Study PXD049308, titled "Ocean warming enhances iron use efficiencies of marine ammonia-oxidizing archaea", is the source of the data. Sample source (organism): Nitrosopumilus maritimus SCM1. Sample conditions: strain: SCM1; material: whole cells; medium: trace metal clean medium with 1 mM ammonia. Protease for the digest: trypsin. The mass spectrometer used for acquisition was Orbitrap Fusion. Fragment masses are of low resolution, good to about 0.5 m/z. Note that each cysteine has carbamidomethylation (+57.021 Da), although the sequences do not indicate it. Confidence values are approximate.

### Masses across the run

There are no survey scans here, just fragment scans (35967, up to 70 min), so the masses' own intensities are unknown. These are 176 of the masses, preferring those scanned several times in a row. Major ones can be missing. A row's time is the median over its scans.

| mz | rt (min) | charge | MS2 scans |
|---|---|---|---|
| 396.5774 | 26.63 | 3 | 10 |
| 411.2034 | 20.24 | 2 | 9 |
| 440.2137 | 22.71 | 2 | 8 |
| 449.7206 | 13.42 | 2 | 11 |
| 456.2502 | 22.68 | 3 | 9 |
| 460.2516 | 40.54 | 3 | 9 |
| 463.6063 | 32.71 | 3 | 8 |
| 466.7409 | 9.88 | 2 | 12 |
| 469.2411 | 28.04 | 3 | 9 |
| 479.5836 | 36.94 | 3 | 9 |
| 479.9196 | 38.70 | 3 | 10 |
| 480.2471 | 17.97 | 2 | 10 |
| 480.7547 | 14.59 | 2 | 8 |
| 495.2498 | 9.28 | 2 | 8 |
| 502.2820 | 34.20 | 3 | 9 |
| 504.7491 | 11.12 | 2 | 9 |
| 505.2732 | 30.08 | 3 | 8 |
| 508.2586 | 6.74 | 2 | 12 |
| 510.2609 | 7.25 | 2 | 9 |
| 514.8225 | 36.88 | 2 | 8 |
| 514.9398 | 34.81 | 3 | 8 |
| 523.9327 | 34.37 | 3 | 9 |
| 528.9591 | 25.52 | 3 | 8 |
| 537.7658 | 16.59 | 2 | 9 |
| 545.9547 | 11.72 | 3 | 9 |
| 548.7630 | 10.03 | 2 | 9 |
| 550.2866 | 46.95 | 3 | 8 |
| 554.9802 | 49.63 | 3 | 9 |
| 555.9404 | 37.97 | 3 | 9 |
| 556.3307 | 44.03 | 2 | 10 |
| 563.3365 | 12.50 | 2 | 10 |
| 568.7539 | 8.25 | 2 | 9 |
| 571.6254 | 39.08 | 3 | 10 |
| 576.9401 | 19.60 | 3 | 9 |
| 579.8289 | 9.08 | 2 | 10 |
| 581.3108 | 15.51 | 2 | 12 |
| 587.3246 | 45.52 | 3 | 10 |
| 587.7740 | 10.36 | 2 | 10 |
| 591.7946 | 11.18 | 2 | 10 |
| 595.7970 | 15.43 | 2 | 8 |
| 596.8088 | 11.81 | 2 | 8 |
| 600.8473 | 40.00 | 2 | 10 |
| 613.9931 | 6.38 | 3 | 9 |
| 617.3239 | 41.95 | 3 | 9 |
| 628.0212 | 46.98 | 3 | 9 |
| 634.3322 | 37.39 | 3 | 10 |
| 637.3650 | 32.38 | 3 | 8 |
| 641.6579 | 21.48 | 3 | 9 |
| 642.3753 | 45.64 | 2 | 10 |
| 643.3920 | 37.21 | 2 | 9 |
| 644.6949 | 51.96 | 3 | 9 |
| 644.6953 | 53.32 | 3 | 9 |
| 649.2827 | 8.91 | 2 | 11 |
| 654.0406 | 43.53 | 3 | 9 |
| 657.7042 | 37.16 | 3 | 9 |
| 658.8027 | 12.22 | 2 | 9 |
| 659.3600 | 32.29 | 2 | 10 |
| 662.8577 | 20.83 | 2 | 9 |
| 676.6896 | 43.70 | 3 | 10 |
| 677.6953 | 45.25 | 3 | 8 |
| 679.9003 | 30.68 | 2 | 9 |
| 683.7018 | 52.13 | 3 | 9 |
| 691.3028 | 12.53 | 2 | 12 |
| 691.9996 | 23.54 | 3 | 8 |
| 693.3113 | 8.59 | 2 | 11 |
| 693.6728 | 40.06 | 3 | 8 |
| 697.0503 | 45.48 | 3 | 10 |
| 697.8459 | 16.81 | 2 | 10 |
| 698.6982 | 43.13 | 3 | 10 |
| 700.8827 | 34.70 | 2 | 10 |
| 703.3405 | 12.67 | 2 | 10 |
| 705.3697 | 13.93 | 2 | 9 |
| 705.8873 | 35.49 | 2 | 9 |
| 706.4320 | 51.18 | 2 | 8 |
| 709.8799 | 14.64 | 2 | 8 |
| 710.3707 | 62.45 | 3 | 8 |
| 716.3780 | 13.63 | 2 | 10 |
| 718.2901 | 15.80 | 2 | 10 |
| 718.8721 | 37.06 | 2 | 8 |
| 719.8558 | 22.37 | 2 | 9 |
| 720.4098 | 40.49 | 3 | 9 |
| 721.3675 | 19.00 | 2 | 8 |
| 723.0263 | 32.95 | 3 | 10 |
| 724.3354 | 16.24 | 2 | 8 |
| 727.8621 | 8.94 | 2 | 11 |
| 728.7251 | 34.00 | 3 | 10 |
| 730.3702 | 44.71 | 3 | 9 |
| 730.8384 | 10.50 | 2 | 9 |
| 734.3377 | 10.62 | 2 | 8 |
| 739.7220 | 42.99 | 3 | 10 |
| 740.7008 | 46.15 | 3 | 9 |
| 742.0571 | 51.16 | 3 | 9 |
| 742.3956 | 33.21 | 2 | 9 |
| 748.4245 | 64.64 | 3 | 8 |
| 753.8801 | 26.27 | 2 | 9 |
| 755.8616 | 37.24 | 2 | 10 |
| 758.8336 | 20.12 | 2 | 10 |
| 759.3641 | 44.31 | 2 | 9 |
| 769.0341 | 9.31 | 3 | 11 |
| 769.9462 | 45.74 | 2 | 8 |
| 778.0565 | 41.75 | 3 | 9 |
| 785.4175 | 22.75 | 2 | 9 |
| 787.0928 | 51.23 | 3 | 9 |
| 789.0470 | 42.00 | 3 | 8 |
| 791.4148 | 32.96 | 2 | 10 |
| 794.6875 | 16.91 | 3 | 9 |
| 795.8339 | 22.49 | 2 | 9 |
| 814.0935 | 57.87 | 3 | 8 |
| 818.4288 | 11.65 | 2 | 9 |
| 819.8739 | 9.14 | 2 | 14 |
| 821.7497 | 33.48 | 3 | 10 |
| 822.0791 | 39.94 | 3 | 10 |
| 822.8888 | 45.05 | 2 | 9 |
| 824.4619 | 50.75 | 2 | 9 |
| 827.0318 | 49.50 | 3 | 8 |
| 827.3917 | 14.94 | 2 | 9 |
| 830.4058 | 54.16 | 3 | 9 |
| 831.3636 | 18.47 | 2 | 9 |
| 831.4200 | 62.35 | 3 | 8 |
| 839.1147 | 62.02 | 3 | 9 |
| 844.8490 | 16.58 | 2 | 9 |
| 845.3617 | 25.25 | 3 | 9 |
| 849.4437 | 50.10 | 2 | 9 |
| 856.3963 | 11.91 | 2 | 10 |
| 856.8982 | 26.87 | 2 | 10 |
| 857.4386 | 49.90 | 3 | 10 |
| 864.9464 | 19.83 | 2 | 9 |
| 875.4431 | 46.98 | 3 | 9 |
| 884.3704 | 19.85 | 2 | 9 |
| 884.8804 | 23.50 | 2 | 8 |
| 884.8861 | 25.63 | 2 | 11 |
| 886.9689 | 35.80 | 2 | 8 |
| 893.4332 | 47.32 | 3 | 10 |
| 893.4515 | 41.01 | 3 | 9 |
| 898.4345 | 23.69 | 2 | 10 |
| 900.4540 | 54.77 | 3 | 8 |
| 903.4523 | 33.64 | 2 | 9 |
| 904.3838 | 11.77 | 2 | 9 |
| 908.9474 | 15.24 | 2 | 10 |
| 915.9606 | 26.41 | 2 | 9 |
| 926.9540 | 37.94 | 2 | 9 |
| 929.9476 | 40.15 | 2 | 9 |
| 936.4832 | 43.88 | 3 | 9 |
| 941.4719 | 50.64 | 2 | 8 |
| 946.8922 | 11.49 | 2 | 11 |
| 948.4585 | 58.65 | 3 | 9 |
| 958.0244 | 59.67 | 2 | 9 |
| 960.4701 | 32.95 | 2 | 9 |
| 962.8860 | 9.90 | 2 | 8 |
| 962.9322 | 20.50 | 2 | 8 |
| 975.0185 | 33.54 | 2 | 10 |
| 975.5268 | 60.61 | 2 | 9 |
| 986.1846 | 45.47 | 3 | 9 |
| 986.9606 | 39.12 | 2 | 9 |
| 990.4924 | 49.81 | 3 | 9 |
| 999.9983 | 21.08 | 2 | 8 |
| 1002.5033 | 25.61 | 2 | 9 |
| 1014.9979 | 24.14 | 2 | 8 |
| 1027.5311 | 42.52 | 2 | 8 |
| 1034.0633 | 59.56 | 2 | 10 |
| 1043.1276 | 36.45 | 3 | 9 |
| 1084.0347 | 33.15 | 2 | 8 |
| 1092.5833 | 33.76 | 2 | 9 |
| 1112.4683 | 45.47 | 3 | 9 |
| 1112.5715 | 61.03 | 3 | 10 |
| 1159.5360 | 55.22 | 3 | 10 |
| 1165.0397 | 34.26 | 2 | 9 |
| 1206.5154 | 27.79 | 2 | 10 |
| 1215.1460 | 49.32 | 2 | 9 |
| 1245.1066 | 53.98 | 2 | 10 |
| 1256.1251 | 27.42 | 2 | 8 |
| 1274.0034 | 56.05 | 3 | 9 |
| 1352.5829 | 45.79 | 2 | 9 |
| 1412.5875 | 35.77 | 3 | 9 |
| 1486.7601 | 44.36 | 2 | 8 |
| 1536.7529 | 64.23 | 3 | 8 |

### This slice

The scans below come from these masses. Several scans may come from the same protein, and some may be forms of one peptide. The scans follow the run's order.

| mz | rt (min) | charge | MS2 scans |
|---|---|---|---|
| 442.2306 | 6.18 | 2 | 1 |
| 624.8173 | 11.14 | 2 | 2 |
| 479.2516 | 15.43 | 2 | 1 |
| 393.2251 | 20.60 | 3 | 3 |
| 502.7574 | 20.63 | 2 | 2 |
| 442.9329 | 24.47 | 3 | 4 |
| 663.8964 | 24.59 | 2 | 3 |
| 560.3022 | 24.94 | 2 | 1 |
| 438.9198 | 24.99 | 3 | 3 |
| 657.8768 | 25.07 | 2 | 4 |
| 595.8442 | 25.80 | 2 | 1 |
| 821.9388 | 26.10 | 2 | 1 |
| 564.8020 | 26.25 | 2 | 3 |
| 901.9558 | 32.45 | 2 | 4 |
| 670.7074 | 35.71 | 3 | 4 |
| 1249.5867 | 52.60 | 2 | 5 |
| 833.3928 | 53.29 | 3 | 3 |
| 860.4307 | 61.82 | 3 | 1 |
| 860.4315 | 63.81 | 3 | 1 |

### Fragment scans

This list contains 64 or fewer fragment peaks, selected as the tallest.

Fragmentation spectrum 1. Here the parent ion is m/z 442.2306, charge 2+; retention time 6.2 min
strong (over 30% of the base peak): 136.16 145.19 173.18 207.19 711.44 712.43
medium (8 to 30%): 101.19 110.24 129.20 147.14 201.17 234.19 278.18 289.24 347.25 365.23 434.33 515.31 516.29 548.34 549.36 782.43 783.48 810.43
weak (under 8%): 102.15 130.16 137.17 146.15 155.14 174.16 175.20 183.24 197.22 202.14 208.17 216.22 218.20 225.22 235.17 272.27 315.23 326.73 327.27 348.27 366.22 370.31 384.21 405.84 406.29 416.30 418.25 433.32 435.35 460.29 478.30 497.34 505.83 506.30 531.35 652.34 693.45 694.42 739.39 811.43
Peaks accounted for: {"y1": 147.14, "y2": 234.19, "y3": 347.25, "y4": 434.33, "y5": 548.34, "y6": 711.44, "y7": 782.43, "b2": 173.18, "y1-H2O": 129.20, "y2-H2O": 216.22, "y4-H2O": 416.30, "y5-NH3": 531.35, "y6-H2O": 693.45, "y6-NH3": 694.42, "b2-H2O": 155.14, "a2": 145.19, "Imm-Y": 136.16, "y4 M+1": 435.35, "y5 M+1": 549.36, "y6 M+1": 712.43, "y7 M+1": 783.48}
Proposed sequence: TAYNSLSK [confident, 99%]

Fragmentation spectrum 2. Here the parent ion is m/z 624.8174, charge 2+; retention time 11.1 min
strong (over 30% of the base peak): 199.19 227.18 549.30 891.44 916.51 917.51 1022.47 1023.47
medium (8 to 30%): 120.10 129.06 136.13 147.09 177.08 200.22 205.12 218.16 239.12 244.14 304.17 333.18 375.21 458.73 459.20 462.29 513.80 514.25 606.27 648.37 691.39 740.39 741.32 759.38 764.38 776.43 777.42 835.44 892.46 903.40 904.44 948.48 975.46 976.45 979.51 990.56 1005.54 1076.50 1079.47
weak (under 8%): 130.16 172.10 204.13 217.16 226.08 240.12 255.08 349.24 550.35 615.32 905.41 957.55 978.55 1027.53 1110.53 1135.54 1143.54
Peaks accounted for: {"y1": 147.09, "y4": 375.21, "y5": 462.29, "y6": 549.30, "y7": 648.37, "y8": 776.43, "y9": 891.44, "y10": 1022.47, "y11": 1135.54, "b2": 227.18, "y1-H2O": 129.06, "y2-NH3": 244.14, "a2": 199.19, "y8-NH3 or a7": 759.38, "y6 M+1": 550.35, "y8 M+1": 777.42, "y9 M+1": 892.46, "y10 M+1": 1023.47}
Proposed sequence: IIMDQVSSGGNK [confident, 99%]

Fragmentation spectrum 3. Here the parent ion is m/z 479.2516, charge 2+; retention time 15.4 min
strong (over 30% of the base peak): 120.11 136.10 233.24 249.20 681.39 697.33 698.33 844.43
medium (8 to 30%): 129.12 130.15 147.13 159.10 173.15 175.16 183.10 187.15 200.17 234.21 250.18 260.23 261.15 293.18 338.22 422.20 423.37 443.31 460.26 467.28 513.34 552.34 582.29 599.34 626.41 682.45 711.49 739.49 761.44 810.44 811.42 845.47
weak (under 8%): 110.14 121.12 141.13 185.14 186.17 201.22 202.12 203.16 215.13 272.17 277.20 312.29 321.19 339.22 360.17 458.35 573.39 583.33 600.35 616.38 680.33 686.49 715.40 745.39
Peaks accounted for: {"y1": 147.13, "y2": 260.23, "y4": 552.34, "y5": 681.39, "y6": 844.43, "b2": 277.20, "y1-H2O": 129.12, "b5-H2O": 680.33, "a2": 249.20, "Imm-Y": 136.10, "y5 M+1": 682.45, "y6 M+1": 845.47}
Proposed sequence: IYEEYIK [confident, 99%]

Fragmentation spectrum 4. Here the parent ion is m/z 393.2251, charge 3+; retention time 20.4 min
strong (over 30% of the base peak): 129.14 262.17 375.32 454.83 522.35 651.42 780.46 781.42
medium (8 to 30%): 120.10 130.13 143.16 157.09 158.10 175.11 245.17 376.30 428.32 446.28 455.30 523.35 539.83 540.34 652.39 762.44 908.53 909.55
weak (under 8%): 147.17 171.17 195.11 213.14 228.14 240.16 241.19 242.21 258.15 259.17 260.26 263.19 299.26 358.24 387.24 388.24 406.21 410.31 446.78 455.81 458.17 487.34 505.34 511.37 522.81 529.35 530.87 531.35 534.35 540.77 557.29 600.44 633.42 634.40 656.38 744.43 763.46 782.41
Peaks accounted for: {"y1": 175.11, "y2": 262.17, "y3": 375.32, "y4": 522.35, "y5": 651.42, "y6": 780.46, "y7": 908.53, "y7++": 454.83, "y8++": 511.37, "y9++": 539.83, "b2": 157.09, "b6": 656.38, "y1-NH3": 158.10, "y2-NH3": 245.17, "y3-NH3": 358.24, "y4-NH3": 505.34, "y5-H2O": 633.42, "y6-H2O": 762.44, "a2": 129.14, "a3": 242.21, "Imm-F": 120.10, "y3 M+1": 376.30, "y5 M+1": 652.39, "y6-H2O M+1": 763.46, "y6 M+1": 781.42, "y7 M+1": 909.55}
Proposed sequence: VGLKEEFLSR [confident, 99%]

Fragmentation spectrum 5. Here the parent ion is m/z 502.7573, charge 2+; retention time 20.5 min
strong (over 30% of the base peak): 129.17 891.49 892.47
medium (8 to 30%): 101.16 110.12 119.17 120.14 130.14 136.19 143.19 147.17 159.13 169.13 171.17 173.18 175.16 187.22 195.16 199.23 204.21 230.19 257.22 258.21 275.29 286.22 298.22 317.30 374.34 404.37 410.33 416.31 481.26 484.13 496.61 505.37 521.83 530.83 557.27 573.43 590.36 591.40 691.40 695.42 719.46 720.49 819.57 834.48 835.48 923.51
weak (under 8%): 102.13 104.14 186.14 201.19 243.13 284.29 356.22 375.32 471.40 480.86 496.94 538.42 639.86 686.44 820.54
Peaks accounted for: {"y1": 147.17, "y2": 204.21, "y3": 317.30, "y4": 404.37, "y5": 590.36, "y6": 719.46, "y7": 834.48, "y8": 891.49, "b2": 171.17, "b3": 286.22, "y1-H2O": 129.17, "y2-H2O": 186.14, "y2-NH3": 187.22, "a2": 143.19, "a3": 258.21, "Imm-W": 159.13, "y5 M+1": 591.40, "y7 M+1": 835.48, "y8 M+1": 892.47}
Proposed sequence: IGDEWSIGK [confident, 99%]

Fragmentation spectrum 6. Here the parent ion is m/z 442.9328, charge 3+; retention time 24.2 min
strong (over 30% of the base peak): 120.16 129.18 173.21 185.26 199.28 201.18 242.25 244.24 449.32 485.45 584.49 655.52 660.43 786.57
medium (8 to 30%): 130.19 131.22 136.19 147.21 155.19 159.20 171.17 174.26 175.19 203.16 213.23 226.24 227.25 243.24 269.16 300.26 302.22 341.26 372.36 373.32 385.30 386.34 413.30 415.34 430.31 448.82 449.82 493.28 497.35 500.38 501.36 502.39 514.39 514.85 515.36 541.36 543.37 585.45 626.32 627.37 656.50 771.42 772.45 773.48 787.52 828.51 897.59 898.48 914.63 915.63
Peaks accounted for: {"y1": 147.21, "y2": 244.24, "y3": 372.36, "y4": 485.45, "y5": 584.49, "y6": 655.52, "y7": 786.57, "y8": 914.63, "y9++": 514.39, "b2": 201.18, "b3": 300.26, "b4": 413.30, "b5": 541.36, "y1-H2O": 129.18, "y2-H2O": 226.24, "y2-NH3": 227.25, "y8-NH3": 897.59, "a2": 173.21, "y6 M+1": 656.50, "y7 M+1": 787.52, "y8 M+1": 915.63}
Proposed sequence: AEVLQMAVLKPK [confident, 99%]

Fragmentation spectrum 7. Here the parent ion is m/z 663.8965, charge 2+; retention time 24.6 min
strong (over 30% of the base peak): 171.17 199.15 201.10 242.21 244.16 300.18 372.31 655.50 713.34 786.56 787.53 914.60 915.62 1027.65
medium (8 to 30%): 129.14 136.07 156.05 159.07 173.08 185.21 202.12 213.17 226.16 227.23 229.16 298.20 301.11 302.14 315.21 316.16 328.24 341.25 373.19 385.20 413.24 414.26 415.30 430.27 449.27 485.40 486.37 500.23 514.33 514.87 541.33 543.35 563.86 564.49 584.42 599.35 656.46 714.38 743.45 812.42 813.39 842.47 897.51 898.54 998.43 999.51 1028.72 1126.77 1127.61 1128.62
The same neutral mass as scan 6, in a different charge state and at about the same time. Recurring here: that scan's y2, y3, y4, y5, y6, y7, y8 and y9++.
Peaks accounted for: {"y2": 244.16, "y3": 372.31, "y4": 485.40, "y5": 584.42, "y6": 655.50, "y6++": 328.24, "y7": 786.56, "y8": 914.60, "y9": 1027.65, "y9++": 514.33, "y10": 1126.77, "y10++": 563.86, "b2": 201.10, "b3": 300.18, "b4": 413.24, "b5": 541.33, "b7": 743.45, "b8": 842.47, "y1-H2O": 129.14, "y2-H2O": 226.16, "y2-NH3": 227.23, "y8-NH3": 897.51, "a2": 173.08, "a4": 385.20, "y3 M+1": 373.19, "y6 M+1": 656.46, "y7 M+1": 787.53, "y8-NH3 M+1": 898.54, "y8 M+1": 915.62, "y9 M+1": 1028.72}
Proposed sequence: AEVLQMAVLKPK [confident, 99%]

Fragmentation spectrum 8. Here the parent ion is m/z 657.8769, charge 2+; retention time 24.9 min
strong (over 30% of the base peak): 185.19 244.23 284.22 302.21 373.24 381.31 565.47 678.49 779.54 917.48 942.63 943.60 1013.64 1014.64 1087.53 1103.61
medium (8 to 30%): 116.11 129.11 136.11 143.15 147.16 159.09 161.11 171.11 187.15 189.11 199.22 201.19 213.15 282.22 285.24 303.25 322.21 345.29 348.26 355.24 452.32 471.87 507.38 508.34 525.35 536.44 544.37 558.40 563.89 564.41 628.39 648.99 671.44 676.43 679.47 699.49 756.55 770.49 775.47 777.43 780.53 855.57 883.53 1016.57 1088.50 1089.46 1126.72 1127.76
Peaks accounted for: {"y1": 147.16, "y2": 244.23, "y3": 381.31, "y4": 452.32, "y5": 565.47, "y6": 678.49, "y7": 779.54, "y8": 942.63, "y8++": 471.87, "y9": 1013.64, "y9++": 507.38, "y10": 1126.72, "y10++": 563.89, "b2": 189.11, "b3": 302.21, "b4": 373.24, "y1-H2O": 129.11, "b2-H2O": 171.11, "b3-H2O": 284.22, "b4-H2O": 355.24, "a2": 161.11, "a4": 345.29, "a5": 508.34, "b5 or b10++": 536.44, "parent-H2O++": 648.99, "Imm-Y": 136.11, "y6 M+1": 679.47, "y7 M+1": 780.53, "y8 M+1": 943.60, "y9 M+1": 1014.64, "y10 M+1": 1127.76}
Proposed sequence: STLAYTLLAHPK [confident, 99%]

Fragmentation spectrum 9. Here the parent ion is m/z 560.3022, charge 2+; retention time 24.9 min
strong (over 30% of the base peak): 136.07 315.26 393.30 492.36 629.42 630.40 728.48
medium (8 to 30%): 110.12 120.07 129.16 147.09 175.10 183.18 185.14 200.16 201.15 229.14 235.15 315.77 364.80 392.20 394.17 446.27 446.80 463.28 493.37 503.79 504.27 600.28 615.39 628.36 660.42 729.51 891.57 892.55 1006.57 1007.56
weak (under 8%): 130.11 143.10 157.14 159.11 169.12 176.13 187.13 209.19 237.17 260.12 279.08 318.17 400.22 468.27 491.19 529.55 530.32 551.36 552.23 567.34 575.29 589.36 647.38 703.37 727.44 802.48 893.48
Peaks accounted for: {"y1": 175.10, "y3": 393.30, "y4": 492.36, "y5": 629.42, "y5++": 315.26, "y6": 728.48, "y6++": 364.80, "y7": 891.57, "y7++": 446.27, "y8": 1006.57, "y8++": 503.79, "b2": 229.14, "b3": 392.20, "b4": 491.19, "b5": 628.36, "b6": 727.44, "y1-H2O": 157.14, "a4": 463.28, "parent-H2O++": 551.36, "Imm-H": 110.12, "Imm-F": 120.07, "Imm-Y": 136.07, "y3 M+1": 394.17, "y4 M+1": 493.37, "y5 M+1": 630.40, "y6 M+1": 729.51, "y7 M+1": 892.55, "y8 M+1": 1007.56}
Proposed sequence: LDYVHVFAR [confident, 99%]

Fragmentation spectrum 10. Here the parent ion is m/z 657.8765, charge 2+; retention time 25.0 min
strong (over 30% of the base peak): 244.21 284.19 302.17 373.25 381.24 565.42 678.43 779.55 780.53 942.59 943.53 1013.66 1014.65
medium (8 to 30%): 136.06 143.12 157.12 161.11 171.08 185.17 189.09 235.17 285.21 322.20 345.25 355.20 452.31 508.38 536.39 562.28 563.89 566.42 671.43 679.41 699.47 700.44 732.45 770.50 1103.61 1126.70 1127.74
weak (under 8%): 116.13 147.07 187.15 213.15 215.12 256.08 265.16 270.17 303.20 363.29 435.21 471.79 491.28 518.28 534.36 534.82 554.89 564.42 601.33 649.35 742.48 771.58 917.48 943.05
Same precursor as scan 8 and at about the same time. Recurring here: that scan's y5, y6, y7, y8, y8++, y9, y10 and y10++.
Peaks accounted for: {"y1": 147.07, "y2": 244.21, "y3": 381.24, "y4": 452.31, "y5": 565.42, "y6": 678.43, "y7": 779.55, "y8": 942.59, "y8++": 471.79, "y9": 1013.66, "y10": 1126.70, "y10++": 563.89, "b2": 189.09, "b3": 302.17, "b4": 373.25, "b5": 536.39, "y3-H2O": 363.29, "y4-NH3": 435.21, "y10-H2O++": 554.89, "b2-H2O": 171.08, "b3-H2O": 284.19, "b4-H2O": 355.20, "b5-H2O": 518.28, "b7-H2O": 732.45, "a2": 161.11, "a4": 345.25, "a5": 508.38, "Imm-Y": 136.06, "y5 M+1": 566.42, "y6 M+1": 679.41, "y7 M+1": 780.53, "y9 M+1": 1014.65, "y10 M+1": 1127.74}
Proposed sequence: STLAYTLLAHPK [confident, 99%]

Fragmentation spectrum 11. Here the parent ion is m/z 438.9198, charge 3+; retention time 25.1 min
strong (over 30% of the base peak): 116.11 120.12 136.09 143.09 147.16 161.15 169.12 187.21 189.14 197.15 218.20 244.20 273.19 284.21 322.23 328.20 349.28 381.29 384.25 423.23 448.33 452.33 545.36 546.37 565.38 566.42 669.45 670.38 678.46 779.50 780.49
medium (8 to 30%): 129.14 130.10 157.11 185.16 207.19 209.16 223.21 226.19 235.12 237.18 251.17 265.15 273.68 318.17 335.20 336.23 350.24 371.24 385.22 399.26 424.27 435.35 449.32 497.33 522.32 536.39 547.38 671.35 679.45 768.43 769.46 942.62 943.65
The same neutral mass as scan 10, at another charge and at about the same time. The peaks in common include scan 10's y1, y2, y3, y4, y5, y6, y7 and y8.
Peaks accounted for: {"y1": 147.16, "y2": 244.20, "y3": 381.29, "y4": 452.33, "y5": 565.38, "y6": 678.46, "y7": 779.50, "y8": 942.62, "b2": 189.14, "y1-H2O": 129.14, "y2-H2O": 226.19, "b3-H2O": 284.21, "b8-H2O++": 423.23, "a2": 161.15, "b5 or b10++": 536.39, "Imm-Y": 136.09, "y5 M+1": 566.42, "y6 M+1": 679.45, "y8 M+1": 943.65}
Proposed sequence: STLAYTLLAHPK [confident, 99%]

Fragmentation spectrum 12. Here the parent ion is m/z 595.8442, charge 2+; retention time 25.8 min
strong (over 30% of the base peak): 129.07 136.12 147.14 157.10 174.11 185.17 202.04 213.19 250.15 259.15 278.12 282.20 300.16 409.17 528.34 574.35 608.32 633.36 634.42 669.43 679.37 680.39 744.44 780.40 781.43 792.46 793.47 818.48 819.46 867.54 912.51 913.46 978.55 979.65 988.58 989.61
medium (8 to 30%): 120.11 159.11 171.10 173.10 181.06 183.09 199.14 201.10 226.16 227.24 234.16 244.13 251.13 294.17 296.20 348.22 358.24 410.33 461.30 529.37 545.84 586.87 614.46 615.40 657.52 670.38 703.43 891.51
Peaks accounted for: {"y1": 147.14, "y2": 244.13, "y3": 358.24, "y5": 608.32, "y6": 679.37, "y7": 792.46, "y8": 891.51, "y9": 978.55, "b2": 213.19, "b3": 300.16, "y2-H2O": 226.16, "b3-H2O": 282.20, "a2": 185.17, "parent-H2O++": 586.87, "Imm-Y": 136.12, "y6 M+1": 680.39, "y7 M+1": 793.47, "y9 M+1": 979.65}
Proposed sequence: VLSVLASYNPK [confident, 99%]

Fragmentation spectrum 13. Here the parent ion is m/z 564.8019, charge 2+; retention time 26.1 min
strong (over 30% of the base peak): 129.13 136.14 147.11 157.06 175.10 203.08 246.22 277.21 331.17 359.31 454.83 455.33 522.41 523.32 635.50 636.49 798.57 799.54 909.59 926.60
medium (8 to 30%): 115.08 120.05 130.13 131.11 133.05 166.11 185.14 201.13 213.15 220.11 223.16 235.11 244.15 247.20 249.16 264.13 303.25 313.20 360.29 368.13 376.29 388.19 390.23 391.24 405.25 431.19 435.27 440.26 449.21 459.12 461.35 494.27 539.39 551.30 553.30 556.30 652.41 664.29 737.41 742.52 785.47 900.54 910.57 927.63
Peaks accounted for: {"y1": 147.11, "y2": 246.22, "y3": 359.31, "y4": 522.41, "y5": 635.50, "y6": 798.57, "y7": 926.60, "b2": 203.08, "b3": 331.17, "b4": 494.27, "y1-H2O": 129.13, "b2-H2O": 185.14, "b3-H2O": 313.20, "a2": 175.10, "a3": 303.25, "Imm-Y": 136.14, "y3 M+1": 360.29, "y4 M+1": 523.32, "y5 M+1": 636.49, "y6 M+1": 799.54, "y7 M+1": 927.63}
Proposed sequence: SDQYLYLVK [confident, 99%]

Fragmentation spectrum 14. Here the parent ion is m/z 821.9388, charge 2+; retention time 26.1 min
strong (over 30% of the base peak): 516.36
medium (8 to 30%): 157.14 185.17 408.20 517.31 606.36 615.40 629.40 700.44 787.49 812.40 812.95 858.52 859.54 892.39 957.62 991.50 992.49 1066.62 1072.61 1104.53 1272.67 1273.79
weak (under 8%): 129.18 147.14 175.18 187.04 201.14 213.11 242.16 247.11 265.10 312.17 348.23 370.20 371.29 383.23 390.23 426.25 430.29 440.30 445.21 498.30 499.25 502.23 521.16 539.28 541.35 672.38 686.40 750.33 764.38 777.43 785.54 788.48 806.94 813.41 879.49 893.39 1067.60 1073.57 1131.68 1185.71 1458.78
Peaks accounted for: {"y1": 147.14, "y3": 348.23, "y5": 516.36, "y6": 629.40, "y7": 700.44, "y8": 787.49, "y9": 858.52, "y10": 957.62, "y11": 1072.61, "y12": 1185.71, "y13": 1272.67, "y15": 1458.78, "b2": 185.17, "b3": 242.16, "b4": 371.29, "b7": 686.40, "b8": 785.54, "y1-H2O": 129.18, "y5-H2O": 498.30, "y5-NH3": 499.25, "b5-H2O": 440.30, "a2": 157.14, "a5": 430.29, "parent-H2O++": 812.95, "y5 M+1": 517.31, "y8 M+1": 788.48, "y9 M+1": 859.54, "y11 M+1": 1073.57, "y13 M+1": 1273.79}
Proposed sequence: AIGESLDVASAIPANSK [confident, 99%]

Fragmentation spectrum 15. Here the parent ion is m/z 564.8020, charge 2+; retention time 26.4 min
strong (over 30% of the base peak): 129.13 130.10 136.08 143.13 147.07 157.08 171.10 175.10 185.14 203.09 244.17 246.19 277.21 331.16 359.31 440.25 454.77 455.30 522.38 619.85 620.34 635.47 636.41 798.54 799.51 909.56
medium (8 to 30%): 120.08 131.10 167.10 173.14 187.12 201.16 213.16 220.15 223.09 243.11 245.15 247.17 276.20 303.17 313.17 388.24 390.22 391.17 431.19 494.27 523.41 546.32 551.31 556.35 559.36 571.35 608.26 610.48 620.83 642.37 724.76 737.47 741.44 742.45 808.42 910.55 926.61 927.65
The same precursor as scan 13 and at about the same time. Recurring here: that scan's b4, y1, y2, y3, y4, y5, y6 and y7.
Peaks accounted for: {"y1": 147.07, "y2": 246.19, "y3": 359.31, "y4": 522.38, "y5": 635.47, "y6": 798.54, "y7": 926.61, "b2": 203.09, "b3": 331.16, "b4": 494.27, "y1-H2O": 129.13, "b2-H2O": 185.14, "b3-H2O": 313.17, "a2": 175.10, "a3": 303.17, "Imm-Y": 136.08, "y4 M+1": 523.41, "y5 M+1": 636.41, "y6 M+1": 799.51, "y7 M+1": 927.65}
Proposed sequence: SDQYLYLVK [confident, 99%]

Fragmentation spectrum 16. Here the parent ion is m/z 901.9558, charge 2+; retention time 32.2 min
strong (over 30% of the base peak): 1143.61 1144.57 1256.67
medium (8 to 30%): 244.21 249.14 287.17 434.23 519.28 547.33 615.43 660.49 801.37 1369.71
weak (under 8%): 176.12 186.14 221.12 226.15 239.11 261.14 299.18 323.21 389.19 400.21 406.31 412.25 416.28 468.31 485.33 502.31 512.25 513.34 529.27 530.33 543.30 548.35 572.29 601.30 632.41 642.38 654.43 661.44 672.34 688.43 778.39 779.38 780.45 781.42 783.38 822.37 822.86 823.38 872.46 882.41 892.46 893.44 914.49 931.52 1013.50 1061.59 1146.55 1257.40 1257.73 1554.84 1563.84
Peaks accounted for: {"y2": 244.21, "y5": 601.30, "y8": 931.52, "y10": 1143.61, "y10++": 572.29, "y11": 1256.67, "y12": 1369.71, "y14": 1554.84, "b2": 249.14, "b4": 434.23, "b5": 547.33, "b6": 660.49, "b8": 872.46, "y2-H2O": 226.15, "y8-NH3": 914.49, "b4-H2O": 416.28, "b5-H2O": 529.27, "b5-NH3": 530.33, "b6-H2O": 642.38, "a2": 221.12, "a4": 406.31, "a5": 519.28, "a6": 632.41, "a10": 1061.59, "b5 M+1": 548.35, "b6 M+1": 661.44, "y10 M+1": 1144.57}
Proposed sequence: FTGQIIPDCGLEEVPK [probable, 90%]

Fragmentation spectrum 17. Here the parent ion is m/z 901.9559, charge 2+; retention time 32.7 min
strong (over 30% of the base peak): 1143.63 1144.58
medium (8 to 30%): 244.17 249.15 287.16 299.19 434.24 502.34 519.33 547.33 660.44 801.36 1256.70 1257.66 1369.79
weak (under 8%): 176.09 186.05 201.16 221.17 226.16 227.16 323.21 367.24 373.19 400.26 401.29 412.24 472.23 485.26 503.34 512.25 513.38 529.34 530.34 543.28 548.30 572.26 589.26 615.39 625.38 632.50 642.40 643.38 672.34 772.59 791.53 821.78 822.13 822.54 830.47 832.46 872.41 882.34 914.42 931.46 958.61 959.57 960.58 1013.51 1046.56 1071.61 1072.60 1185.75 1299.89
Same precursor as scan 16 and at about the same time. Recurring here: that scan's b5, b6, b8, y2, y8, y10, y11 and y12.
Peaks accounted for: {"y2": 244.17, "y4": 472.23, "y8": 931.46, "y9": 1046.56, "y10": 1143.63, "y11": 1256.70, "y12": 1369.79, "b2": 249.15, "b4": 434.24, "b5": 547.33, "b6": 660.44, "b8": 872.41, "y2-H2O": 226.16, "y8-NH3": 914.42, "b5-H2O": 529.34, "b5-NH3": 530.34, "b6-H2O": 642.40, "b6-NH3": 643.38, "b10-H2O": 1071.61, "b10-NH3": 1072.60, "a2": 221.17, "a5": 519.33, "a6": 632.50, "b5 M+1": 548.30, "y10 M+1": 1144.58, "y11 M+1": 1257.66}
Proposed sequence: FTGQIIPDCGLEEVPK [confident, 99%]

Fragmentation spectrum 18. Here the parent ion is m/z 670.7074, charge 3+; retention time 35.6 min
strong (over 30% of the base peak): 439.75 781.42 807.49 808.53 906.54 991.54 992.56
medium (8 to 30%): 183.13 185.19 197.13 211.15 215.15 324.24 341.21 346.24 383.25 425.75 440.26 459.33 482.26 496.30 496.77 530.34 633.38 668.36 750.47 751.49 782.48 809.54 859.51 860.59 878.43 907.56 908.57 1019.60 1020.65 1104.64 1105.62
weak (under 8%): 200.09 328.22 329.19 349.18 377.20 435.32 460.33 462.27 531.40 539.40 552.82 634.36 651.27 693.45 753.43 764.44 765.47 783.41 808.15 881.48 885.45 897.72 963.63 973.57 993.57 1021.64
Peaks accounted for: {"y3": 346.24, "y4": 459.33, "y5": 530.34, "y6": 693.45, "y7": 750.47, "y8": 807.49, "y9": 906.54, "y10": 1019.60, "y18+++": 633.38, "b6": 668.36, "b7": 781.42, "b8": 878.43, "b8++": 439.75, "b9": 991.54, "b9++": 496.30, "b10": 1104.64, "b10++": 552.82, "y2-H2O": 200.09, "y3-H2O": 328.22, "y3-NH3": 329.19, "b2-H2O": 183.13, "b4-H2O": 435.32, "b6-NH3": 651.27, "b7-NH3": 764.44, "b9-H2O": 973.57, "a7": 753.43, "y5 M+1": 531.40, "y7 M+1": 751.49, "b7 M+1": 782.48, "y9 M+1": 907.56, "b9 M+1": 992.56, "y10 M+1": 1020.65, "b10 M+1": 1105.62}
Proposed sequence: ISDHTNIPILVGGYALQAK [confident, 99%]

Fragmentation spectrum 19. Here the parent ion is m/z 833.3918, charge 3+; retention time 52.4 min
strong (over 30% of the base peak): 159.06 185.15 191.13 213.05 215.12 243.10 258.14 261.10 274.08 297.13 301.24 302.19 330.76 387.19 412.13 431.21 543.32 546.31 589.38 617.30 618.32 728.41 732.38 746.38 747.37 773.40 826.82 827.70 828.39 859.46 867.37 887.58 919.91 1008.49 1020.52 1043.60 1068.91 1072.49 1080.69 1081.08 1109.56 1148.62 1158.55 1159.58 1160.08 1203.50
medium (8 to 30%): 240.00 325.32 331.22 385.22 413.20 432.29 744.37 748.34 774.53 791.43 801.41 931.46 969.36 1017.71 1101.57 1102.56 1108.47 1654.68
Peaks accounted for: {"y2": 191.13, "b3": 274.08, "b9": 859.46, "b11": 1101.57, "b16++": 826.82, "b17++": 919.91, "b18++": 969.36, "b11 M+1": 1102.56}
Proposed sequence: TGDASLADKLESEGYDWVLEQTA [probable, 90%]

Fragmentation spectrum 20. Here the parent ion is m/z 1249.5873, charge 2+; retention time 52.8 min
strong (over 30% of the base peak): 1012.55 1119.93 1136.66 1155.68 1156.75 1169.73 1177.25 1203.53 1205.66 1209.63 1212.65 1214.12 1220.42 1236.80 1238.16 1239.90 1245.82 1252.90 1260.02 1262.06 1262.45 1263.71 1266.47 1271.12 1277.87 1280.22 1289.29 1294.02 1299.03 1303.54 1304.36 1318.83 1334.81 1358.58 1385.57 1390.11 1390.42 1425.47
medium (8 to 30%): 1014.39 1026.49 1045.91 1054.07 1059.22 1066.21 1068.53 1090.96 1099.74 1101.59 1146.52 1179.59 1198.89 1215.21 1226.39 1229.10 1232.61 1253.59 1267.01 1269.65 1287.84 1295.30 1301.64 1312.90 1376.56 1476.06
Peaks accounted for: {"b11": 1101.59}
Proposed sequence: TGDASLADKLESEGYDWVLEQTA [possible, 60%]

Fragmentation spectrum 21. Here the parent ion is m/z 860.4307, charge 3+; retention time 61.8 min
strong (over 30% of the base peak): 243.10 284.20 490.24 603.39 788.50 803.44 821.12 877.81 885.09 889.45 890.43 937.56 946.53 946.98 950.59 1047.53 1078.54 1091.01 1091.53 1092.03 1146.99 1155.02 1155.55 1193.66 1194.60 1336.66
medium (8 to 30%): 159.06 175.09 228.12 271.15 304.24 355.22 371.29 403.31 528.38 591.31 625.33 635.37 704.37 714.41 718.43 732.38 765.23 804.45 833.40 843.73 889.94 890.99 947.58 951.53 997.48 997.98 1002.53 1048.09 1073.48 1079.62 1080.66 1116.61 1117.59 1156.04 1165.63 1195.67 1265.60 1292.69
Peaks accounted for: {"y1": 175.09, "y2": 304.24, "y4": 490.24, "y5": 591.31, "y6": 704.37, "y7": 833.40, "y8": 946.53, "y10": 1146.99, "b5-H2O": 603.39}
Proposed sequence: YEVTQGDILLDGESILELTADER [probable, 90%]

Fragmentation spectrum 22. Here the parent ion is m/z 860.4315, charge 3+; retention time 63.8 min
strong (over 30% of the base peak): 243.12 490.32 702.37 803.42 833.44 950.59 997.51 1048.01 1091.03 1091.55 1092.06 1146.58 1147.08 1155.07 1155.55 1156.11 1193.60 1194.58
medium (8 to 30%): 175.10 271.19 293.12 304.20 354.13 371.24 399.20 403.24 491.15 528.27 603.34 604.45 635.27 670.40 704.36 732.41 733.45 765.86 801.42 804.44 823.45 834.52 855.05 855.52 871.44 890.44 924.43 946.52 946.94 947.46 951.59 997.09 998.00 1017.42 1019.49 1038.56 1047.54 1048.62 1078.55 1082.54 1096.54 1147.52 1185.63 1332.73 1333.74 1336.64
Same precursor as scan 21, but 2 min later. Shared peaks include that scan's y1, y2, y4, y6, y7, y8 and y10.
Peaks accounted for: {"y1": 175.10, "y2": 304.20, "y4": 490.32, "y6": 704.36, "y7": 833.44, "y8": 946.52, "y10": 1146.58, "y12": 1332.73, "b2": 293.12, "b9": 1019.49, "b5-H2O": 603.34, "y4 M+1": 491.15, "y7 M+1": 834.52, "y12 M+1": 1333.74}
Proposed sequence: YEVTQGDILLDGESILELTADER [probable, 90%]

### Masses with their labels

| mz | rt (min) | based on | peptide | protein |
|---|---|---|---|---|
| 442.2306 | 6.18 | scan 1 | TAYNSLSK | FeS assembly ATPase SufC (A9A1Z9) |
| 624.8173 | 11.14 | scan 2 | IIMDQVSSGGNK | Response regulator receiver protein (A9A3E2) |
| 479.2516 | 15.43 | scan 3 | IYEEYIK | Response regulator receiver protein (A9A3E2) |
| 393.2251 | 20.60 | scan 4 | VGLKEEFLSR | FeS assembly ATPase SufC (A9A1Z9) |
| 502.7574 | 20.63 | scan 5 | IGDEWSIGK | Response regulator receiver protein (A9A3E2) |
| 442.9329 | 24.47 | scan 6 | AEVLQMAVLKPK | FeS assembly ATPase SufC (A9A1Z9) |
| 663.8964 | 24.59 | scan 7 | AEVLQMAVLKPK | FeS assembly ATPase SufC (A9A1Z9) |
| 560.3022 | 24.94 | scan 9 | LDYVHVFAR | FeS assembly ATPase SufC (A9A1Z9) |
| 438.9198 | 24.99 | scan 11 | STLAYTLLAHPK | FeS assembly ATPase SufC (A9A1Z9) |
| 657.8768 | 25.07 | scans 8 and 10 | STLAYTLLAHPK | FeS assembly ATPase SufC (A9A1Z9) |
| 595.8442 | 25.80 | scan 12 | VLSVLASYNPK | Response regulator receiver protein (A9A3E2) |
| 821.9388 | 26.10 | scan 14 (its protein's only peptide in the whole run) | AIGESLDVASAIPANSK | Lactate/malate dehydrogenase (A9A483) (rests on one peptide) |
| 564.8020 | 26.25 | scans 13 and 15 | SDQYLYLVK | Response regulator receiver protein (A9A3E2) |
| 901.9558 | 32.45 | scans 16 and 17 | FTGQIIPDCGLEEVPK | Response regulator receiver protein (A9A3E2) |
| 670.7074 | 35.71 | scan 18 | ISDHTNIPILVGGYALQAK | Response regulator receiver protein (A9A3E2) |
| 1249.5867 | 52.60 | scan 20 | TGDASLADKLESEGYDWVLEQTA (uncertain) | FeS assembly ATPase SufC (A9A1Z9), if the peptide is right |
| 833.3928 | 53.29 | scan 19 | TGDASLADKLESEGYDWVLEQTA | FeS assembly ATPase SufC (A9A1Z9) |
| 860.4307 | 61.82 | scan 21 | YEVTQGDILLDGESILELTADER | FeS assembly ATPase SufC (A9A1Z9) |
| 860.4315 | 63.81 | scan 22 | YEVTQGDILLDGESILELTADER | FeS assembly ATPase SufC (A9A1Z9) |

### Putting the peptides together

- Scans 1, 4, 6, 7, 8, 9, 10, 11, 19, 21 and 22: 7 peptides of FeS assembly ATPase SufC (Nmar_0516, A9A1Z9). These scans cover residues 43-77, 103-110, 137-146, 160-171, 220-228 and 234-256 of its 256 residues. Scan 20 may belong here too.
- Scans 2, 3, 5, 12, 13, 15, 16, 17 and 18: 7 peptides of Response regulator receiver protein (Nmar_0978, A9A3E2). These scans cover residues 11-19, 58-68, 99-105, 124-132, 151-162, 237-255 and 260-275 of its 280 residues.